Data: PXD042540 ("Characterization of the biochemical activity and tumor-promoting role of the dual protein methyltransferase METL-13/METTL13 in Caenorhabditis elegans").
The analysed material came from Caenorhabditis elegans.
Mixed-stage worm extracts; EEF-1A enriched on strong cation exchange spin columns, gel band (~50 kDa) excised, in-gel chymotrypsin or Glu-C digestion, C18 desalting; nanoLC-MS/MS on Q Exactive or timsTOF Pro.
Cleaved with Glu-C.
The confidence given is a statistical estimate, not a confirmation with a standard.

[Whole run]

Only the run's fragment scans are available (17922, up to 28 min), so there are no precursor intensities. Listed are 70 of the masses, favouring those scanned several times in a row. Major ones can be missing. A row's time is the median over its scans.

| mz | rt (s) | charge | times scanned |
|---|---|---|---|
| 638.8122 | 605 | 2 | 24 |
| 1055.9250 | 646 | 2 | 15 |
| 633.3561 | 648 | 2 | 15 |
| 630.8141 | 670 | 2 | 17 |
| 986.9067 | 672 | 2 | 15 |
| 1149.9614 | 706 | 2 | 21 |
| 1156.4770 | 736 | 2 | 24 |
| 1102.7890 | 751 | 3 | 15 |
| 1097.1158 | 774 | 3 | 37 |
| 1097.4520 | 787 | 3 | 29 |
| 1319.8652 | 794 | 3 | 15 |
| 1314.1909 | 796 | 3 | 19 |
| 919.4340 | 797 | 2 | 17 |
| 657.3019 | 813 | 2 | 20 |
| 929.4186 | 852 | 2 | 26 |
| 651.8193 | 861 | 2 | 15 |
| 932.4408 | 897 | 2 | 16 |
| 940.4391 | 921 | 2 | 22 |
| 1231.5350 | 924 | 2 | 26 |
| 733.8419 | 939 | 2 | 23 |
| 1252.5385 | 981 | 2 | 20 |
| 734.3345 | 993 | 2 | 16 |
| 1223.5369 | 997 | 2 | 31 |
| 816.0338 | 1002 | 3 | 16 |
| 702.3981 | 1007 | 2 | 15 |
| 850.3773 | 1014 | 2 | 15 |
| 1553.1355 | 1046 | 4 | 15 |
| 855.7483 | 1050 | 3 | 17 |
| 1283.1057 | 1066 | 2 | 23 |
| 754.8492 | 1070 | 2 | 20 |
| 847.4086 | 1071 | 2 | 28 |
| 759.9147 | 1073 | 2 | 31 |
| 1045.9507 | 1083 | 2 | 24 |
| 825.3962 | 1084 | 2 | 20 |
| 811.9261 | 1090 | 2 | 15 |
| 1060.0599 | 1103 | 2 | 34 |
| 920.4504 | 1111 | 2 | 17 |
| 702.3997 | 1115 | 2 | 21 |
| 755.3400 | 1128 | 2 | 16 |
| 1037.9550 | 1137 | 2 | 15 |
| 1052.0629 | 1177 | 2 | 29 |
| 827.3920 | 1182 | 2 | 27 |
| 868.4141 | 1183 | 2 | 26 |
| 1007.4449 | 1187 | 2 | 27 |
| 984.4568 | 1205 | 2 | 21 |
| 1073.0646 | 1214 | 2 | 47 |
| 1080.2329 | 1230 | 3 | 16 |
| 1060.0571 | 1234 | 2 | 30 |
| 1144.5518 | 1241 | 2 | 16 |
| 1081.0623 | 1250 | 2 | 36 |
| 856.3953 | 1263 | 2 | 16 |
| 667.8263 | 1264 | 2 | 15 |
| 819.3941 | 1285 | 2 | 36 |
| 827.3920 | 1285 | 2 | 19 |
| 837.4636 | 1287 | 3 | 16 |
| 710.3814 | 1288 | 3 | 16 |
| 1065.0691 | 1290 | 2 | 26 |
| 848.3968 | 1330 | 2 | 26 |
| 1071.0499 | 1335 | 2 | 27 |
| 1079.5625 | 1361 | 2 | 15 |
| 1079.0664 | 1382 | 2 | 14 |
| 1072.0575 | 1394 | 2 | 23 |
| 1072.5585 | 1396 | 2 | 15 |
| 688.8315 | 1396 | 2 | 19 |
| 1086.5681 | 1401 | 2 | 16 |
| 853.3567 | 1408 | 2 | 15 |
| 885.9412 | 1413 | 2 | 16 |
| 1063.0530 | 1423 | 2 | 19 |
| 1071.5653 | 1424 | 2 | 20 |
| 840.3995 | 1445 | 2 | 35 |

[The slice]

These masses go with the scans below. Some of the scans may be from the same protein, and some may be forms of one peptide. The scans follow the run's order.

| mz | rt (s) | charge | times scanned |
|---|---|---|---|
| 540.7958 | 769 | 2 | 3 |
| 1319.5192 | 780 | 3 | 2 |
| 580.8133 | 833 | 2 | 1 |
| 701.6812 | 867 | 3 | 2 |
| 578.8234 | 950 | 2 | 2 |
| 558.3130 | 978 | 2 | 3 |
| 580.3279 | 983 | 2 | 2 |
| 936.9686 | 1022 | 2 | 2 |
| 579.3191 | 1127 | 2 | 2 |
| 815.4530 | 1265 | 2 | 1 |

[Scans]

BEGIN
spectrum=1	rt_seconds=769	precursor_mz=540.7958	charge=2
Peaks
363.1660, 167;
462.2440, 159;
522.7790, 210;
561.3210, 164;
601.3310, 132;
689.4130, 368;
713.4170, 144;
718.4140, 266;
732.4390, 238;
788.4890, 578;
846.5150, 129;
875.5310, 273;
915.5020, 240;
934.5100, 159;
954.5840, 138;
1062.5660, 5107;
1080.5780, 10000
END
Suggested sequence: [Acetyl]-YSVKVVKSE
Confidence: 35%
Not ruled out: anything else (65%)
Protein: Mitochondrial Ribosomal Protein, Small (mrps-22, Q9U3Q0), if the peptide is right
Peak assignments: 561.32 y5, 689.41 y6 +K, 788.49 y7 +V, 875.53 y8 +S, 718.41 b6, 846.52 b7 +K, 601.33 b5-H2O

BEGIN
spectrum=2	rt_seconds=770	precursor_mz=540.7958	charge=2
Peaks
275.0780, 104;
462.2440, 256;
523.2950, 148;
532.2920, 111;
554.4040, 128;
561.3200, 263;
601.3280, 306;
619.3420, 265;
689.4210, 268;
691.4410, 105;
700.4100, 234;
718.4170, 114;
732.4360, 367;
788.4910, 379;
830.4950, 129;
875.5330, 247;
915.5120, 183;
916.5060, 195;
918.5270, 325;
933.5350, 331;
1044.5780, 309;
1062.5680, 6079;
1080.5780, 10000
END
Suggested sequence: [Acetyl]-YSVKVVKSE
Confidence: 40%
Not ruled out: anything else (60%)
Protein: Mitochondrial Ribosomal Protein, Small (mrps-22, Q9U3Q0), if the peptide is right
Peak assignments: 561.32 y5, 689.42 y6 +K, 788.49 y7 +V, 875.53 y8 +S, 619.34 b5, 718.42 b6 +V, 933.54 b8 +KS, 601.33 b5-H2O, 700.41 b6-H2O, 915.51 b8-H2O, 916.51 b8-NH3, 532.29 p-NH3^2

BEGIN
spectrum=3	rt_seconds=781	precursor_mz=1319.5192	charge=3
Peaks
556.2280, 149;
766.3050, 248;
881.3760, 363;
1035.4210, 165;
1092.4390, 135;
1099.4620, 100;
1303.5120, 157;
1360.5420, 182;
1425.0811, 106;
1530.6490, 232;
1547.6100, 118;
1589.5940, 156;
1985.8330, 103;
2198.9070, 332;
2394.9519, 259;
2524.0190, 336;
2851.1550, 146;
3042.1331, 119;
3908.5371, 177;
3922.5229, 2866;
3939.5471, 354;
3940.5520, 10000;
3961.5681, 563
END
Suggested sequence: unidentified

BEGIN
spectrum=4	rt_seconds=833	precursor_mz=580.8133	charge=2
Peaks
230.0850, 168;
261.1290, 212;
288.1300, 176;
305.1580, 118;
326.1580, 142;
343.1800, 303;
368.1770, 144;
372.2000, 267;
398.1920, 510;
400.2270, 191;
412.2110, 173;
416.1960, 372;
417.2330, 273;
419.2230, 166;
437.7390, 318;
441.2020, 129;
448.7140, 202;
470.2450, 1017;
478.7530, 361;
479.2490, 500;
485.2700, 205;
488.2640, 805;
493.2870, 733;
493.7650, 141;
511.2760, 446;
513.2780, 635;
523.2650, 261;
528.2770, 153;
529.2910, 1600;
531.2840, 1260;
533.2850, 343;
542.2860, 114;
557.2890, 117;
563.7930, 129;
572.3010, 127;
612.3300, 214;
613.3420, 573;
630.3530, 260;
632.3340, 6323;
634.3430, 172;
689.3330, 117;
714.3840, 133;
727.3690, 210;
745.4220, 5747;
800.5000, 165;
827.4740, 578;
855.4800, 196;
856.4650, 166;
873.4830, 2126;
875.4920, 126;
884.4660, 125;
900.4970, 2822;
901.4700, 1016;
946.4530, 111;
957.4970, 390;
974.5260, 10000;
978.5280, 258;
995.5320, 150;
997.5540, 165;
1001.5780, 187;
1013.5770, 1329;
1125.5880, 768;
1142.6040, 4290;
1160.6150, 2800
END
Suggested sequence: SVTQLTNRIE
Confidence: 98%
Protein: Nanos-type domain-containing protein (nos-3, A0A7R9XMZ3)
Peak assignments: 531.28 y4, 632.33 y5 +T, 745.42 y6 +L, 873.48 y7 +Q, 974.53 y8 +T, 529.29 b5, 630.35 b6 +T, 900.50 b8 +NR, 1013.58 b9 +I, 400.23 y3-NH3, 513.28 y4-H2O, 855.48 y7-H2O, 856.47 y7-NH3, 957.50 y8-NH3, 478.75 y8-H2O^2, 479.25 y8-NH3^2, 612.33 b6-H2O, 727.37 b7-NH3, 572.30 p-NH3^2, 372.20 int TNR

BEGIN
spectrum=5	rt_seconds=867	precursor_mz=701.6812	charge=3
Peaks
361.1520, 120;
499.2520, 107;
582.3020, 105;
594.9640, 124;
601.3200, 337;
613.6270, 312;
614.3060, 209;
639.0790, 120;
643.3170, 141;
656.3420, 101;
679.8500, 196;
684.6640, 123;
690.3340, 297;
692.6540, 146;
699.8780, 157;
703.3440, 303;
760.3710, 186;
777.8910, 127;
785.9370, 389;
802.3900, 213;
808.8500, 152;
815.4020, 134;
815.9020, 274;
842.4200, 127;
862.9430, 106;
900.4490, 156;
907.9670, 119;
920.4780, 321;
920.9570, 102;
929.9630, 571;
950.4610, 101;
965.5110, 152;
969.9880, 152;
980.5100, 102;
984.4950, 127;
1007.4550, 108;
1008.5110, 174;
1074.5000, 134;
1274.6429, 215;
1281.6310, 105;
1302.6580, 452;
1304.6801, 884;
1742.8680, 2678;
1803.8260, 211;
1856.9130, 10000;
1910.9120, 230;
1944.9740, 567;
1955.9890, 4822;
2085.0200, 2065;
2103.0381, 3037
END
Suggested sequence: ASQWIKASNSKTPDDINVE
Confidence: 80%
Not ruled out: anything else (20%)
Protein: Mitochondrial Ribosomal Protein, Small (mrps-22, Q9U3Q0), if the peptide is right
Peak assignments: 815.90 y15^2, 1944.97 y17 +QW, 601.32 b11^2, 1302.66 b12 +T, 815.40 b15^2 +PDD, 1742.87 b16 +I, 1856.91 b17 +N, 1955.99 b18 +V, 900.45 y16-NH3^2, 862.94 b16-H2O^2, 969.99 b18-NH3^2, 2103.04 p

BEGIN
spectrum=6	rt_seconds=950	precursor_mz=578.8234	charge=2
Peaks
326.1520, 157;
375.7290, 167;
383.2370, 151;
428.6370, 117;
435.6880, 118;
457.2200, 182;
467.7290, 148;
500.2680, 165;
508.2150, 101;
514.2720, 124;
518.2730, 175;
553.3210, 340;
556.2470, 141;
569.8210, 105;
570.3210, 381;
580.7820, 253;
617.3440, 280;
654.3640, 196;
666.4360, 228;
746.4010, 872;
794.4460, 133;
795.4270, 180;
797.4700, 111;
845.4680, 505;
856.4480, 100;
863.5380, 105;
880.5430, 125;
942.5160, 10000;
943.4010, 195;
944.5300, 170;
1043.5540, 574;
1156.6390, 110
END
Suggested sequence: ITPVEVKIEE
Confidence: 99%
Protein: Bromo domain-containing protein (CELE_F59E12.1, O01905)
Peak assignments: 518.27 y4, 617.34 y5 +V, 746.40 y6 +E, 845.47 y7 +V, 942.52 y8 +P, 1043.55 y9 +T, 880.54 b8, 500.27 y4-H2O, 375.73 b7-NH3^2, 863.54 b8-NH3, 569.82 p-H2O^2, 570.32 p-NH3^2, 1156.64 p

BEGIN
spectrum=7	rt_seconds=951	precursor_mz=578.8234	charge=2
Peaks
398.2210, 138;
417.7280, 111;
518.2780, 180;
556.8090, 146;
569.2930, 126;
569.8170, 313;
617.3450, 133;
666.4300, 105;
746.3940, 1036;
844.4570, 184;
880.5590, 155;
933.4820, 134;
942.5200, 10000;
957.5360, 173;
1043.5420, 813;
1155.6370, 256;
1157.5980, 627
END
The same precursor as scan 6 and at about the same time. Recurring here: that scan's b8, y4, y5, y6, y8 and y9.
Suggested sequence: ITPVEVKIEE
Confidence: 99%
Protein: Bromo domain-containing protein (CELE_F59E12.1, O01905)
Peak assignments: 518.28 y4, 617.35 y5 +V, 746.39 y6 +E, 942.52 y8 +PV, 1043.54 y9 +T, 880.56 b8, 569.82 p-H2O^2

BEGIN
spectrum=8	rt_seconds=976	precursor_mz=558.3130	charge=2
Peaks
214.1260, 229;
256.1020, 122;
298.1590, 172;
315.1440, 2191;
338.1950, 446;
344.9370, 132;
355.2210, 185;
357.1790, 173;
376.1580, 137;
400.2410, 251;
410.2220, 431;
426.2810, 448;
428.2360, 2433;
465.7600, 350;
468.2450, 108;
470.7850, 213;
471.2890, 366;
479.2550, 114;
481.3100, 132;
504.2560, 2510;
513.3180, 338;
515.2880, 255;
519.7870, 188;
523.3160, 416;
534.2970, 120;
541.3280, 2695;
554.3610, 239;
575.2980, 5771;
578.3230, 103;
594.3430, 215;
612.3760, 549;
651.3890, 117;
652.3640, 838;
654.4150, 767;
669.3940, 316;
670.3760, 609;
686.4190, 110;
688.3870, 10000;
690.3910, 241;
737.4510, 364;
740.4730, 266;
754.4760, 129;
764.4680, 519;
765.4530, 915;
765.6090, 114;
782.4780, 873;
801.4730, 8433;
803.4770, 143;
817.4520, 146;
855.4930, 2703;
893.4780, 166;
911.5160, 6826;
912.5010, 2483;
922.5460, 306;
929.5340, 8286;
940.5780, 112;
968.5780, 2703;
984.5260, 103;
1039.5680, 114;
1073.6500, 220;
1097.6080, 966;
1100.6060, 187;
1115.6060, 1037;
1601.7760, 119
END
Suggested sequence: SVQILAKDLE
Confidence: 98%
Protein: Mitochondrial Ribosomal Protein, Small (mrps-22, Q9U3Q0)
Peak assignments: 575.30 y5, 688.39 y6 +L, 801.47 y7 +I, 929.53 y8 +Q, 541.33 b5, 612.38 b6 +A, 740.47 b7 +K, 855.49 b8 +D, 968.58 b9 +L, 670.38 y6-H2O, 911.52 y8-H2O, 912.50 y8-NH3, 523.32 b5-H2O, 940.58 a9

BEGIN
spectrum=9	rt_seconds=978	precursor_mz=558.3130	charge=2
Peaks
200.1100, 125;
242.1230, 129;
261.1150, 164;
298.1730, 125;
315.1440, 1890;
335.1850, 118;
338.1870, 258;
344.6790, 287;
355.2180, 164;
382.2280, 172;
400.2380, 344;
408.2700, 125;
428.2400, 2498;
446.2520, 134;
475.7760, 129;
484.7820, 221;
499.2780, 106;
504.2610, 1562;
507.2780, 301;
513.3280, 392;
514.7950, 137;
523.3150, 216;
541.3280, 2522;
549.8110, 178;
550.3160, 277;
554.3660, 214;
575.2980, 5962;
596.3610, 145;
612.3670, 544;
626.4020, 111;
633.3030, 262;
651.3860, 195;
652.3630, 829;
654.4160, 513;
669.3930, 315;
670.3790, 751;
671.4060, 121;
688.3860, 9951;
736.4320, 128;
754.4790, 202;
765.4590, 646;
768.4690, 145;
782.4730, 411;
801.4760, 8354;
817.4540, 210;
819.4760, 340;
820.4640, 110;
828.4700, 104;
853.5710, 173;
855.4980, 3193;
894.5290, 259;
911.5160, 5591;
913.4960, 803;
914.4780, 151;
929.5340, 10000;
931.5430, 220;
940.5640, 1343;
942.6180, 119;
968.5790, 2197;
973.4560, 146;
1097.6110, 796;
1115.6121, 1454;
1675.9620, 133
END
Same precursor as scan 8 and at about the same time. Recurring here: scan 8's b5, b6, b8, b9, y5, y6, y7 and y8.
Suggested sequence: SVQILAKDLE
Confidence: 98%
Protein: Mitochondrial Ribosomal Protein, Small (mrps-22, Q9U3Q0)
Peak assignments: 504.26 y4, 575.30 y5 +A, 688.39 y6 +L, 801.48 y7 +I, 929.53 y8 +Q, 514.80 y9^2 +V, 541.33 b5, 612.37 b6 +A, 855.50 b8 +KD, 968.58 b9 +L, 670.38 y6-H2O, 911.52 y8-H2O, 523.32 b5-H2O, 549.81 p-NH3^2

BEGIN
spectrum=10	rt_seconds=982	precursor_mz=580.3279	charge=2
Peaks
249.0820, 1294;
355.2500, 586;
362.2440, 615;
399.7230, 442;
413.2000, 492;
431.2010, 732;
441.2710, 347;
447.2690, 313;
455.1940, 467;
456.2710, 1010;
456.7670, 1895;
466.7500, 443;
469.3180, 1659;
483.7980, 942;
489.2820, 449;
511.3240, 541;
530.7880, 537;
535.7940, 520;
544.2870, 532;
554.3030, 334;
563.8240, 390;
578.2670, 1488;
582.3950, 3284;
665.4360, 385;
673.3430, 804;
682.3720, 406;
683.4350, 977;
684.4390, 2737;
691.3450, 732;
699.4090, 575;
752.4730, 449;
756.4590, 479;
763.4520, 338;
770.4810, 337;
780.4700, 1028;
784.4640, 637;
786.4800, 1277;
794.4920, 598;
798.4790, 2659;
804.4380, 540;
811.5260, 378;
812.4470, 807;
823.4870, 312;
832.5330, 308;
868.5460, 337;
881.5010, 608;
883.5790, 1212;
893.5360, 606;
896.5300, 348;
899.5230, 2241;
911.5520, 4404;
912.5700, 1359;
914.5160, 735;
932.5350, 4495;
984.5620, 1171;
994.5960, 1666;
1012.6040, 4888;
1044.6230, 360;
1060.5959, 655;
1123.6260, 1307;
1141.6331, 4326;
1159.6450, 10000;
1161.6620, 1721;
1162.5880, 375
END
Suggested sequence: VQKLLTDLTE
Confidence: 99%
Protein: Mitochondrial Ribosomal Protein, Small (mrps-22, Q9U3Q0)
Peak assignments: 578.27 y5, 691.35 y6 +L, 804.44 y7 +L, 932.54 y8 +K, 1060.60 y9 +Q, 530.79 y9^2, 469.32 b4, 582.40 b5 +L, 683.44 b6 +T, 798.48 b7 +D, 911.55 b8 +L, 1012.60 b9 +T, 673.34 y6-H2O, 914.52 y8-H2O, 665.44 b6-H2O, 780.47 b7-H2O, 893.54 b8-H2O, 447.27 b8-H2O^2, 994.60 b9-H2O, 770.48 a7

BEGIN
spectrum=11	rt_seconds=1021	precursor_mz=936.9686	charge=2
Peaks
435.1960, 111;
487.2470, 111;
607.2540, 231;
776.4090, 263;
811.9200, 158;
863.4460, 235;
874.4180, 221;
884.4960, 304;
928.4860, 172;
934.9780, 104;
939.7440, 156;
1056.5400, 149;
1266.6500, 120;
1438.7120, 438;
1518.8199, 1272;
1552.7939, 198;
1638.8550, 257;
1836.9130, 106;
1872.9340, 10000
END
Suggested sequence: ITSANIRGADGPLGDLSSE
Confidence: 99%
Protein: Mitochondrial Ribosomal Protein, Small (mrps-22, Q9U3Q0)
Peak assignments: 607.25 y6, 874.42 y9 +GPL, 487.25 b5, 884.50 b9, 1056.54 b11 +DG, 1438.71 b15, 776.41 b16^2 +L, 1638.86 b17 +S, 863.45 b18^2 +S, 1872.93 p

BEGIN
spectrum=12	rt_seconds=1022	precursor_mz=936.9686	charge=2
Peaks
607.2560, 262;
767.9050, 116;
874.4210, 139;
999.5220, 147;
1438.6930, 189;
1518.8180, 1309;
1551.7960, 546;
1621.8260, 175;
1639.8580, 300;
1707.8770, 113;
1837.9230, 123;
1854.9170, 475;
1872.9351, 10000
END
Suggested sequence: ITSANIRGADGPLGDLSSE
Confidence: 60%
Not ruled out: anything else (40%)
Protein: Mitochondrial Ribosomal Protein, Small (mrps-22, Q9U3Q0), if the peptide is right
Peak assignments: 607.26 y6, 874.42 y9 +GPL, 999.52 b10, 1551.80 b16, 767.91 b16-NH3^2, 1621.83 b17-NH3, 1707.88 b18-H2O, 1872.94 p

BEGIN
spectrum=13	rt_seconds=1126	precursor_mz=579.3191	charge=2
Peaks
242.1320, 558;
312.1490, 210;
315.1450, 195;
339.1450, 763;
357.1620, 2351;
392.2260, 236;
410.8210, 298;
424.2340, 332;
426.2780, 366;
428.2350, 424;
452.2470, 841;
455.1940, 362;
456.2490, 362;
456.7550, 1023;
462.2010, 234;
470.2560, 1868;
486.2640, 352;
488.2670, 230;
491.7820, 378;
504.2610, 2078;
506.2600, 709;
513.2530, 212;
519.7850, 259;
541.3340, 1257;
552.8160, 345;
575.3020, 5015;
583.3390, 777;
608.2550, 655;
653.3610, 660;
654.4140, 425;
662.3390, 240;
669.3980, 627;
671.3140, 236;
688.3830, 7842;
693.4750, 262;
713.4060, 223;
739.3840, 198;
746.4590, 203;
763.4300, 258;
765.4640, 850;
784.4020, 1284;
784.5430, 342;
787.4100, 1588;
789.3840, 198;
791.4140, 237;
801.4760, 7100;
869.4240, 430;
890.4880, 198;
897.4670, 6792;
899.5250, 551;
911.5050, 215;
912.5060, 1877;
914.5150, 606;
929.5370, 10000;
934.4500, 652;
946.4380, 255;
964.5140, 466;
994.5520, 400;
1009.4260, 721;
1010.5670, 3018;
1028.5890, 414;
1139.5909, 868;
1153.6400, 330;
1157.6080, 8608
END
Against scan 8, this peptide measures about 42.01 Da heavier. Recurring here: that scan's y5, y6, y7 and y8. Shifted by that mass: scan 8's b5 to 583.34, b9 to 1010.57.
Suggested sequence: [Acetyl]-SVQILAKDLE
Confidence: 75%
Not ruled out: anything else (25%)
Protein: Mitochondrial Ribosomal Protein, Small (mrps-22, Q9U3Q0), if the peptide is right
Peak assignments: 504.26 y4, 575.30 y5 +A, 688.38 y6 +L, 801.48 y7 +I, 929.54 y8 +Q, 1028.59 y9 +V, 470.26 b4, 583.34 b5 +L, 1010.57 b9, 392.23 y7-H2O^2, 911.51 y8-H2O, 912.51 y8-NH3, 456.76 y8-NH3^2, 452.25 b4-H2O

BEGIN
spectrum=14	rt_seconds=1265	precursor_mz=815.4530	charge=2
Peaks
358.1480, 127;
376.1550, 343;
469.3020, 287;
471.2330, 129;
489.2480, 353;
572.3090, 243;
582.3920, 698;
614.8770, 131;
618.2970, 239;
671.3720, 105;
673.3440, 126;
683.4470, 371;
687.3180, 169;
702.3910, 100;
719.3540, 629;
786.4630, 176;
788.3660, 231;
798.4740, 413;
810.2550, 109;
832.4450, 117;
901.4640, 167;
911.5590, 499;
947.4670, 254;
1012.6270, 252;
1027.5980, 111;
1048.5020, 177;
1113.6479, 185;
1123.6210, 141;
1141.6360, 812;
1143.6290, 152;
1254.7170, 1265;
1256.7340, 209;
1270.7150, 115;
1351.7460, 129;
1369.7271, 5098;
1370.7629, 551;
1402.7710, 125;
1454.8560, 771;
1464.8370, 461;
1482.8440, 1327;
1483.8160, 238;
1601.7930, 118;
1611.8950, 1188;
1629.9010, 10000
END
Against scan 10, this peptide measures about 470.25 Da heavier. Shared peaks include scan 10's b5, b6, b7 and b8. Shifted by that mass: that scan's b9 to 1482.84 (b13 here), y5 to 1048.50 (y9 here), y8 to 1402.77 (y12 here).
Suggested sequence: VQKLLTDLTEIDLE
Confidence: 99%
Protein: Mitochondrial Ribosomal Protein, Small (mrps-22, Q9U3Q0)
Peak assignments: 489.25 y4, 618.30 y5 +E, 719.35 y6 +T, 832.45 y7 +L, 947.47 y8 +D, 1048.50 y9 +T, 1402.77 y12 +KLL, 582.39 b5, 683.45 b6 +T, 798.47 b7 +D, 911.56 b8 +L, 1141.64 b10 +TE, 1254.72 b11 +I, 1482.84 b13 +DL, 1123.62 b10-H2O, 1351.75 b12-H2O, 1464.84 b13-H2O, 1113.65 a10, 1454.86 a13, 1629.90 p

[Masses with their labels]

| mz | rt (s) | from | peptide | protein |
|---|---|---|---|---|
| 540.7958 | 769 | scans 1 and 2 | [Acetyl]-YSVKVVKSE (only a guess) | mrps-22, if the peptide is right |
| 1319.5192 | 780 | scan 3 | not assigned | - |
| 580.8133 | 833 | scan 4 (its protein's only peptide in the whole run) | SVTQLTNRIE | nos-3 (rests on one peptide) |
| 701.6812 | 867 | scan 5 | ASQWIKASNSKTPDDINVE (uncertain) | mrps-22, if the peptide is right |
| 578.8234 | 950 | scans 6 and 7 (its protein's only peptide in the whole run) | ITPVEVKIEE | Bromo domain-containing protein (O01905) (rests on one peptide) |
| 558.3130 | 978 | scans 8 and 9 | SVQILAKDLE | mrps-22 |
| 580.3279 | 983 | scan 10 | VQKLLTDLTE | mrps-22 |
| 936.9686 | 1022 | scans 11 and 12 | ITSANIRGADGPLGDLSSE | mrps-22 |
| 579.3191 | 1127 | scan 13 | [Acetyl]-SVQILAKDLE (uncertain) | mrps-22, if the peptide is right |
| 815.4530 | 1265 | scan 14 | VQKLLTDLTEIDLE | mrps-22 |

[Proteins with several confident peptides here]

- Scans 8, 9, 10, 11 and 14: 4 peptides of Mitochondrial Ribosomal Protein, Small (mrps-22, Q9U3Q0). These scans cover residues 47-60, 112-121 and 350-368 of its 418 residues. Scans 1, 2, 5, 12 and 13 may belong here too.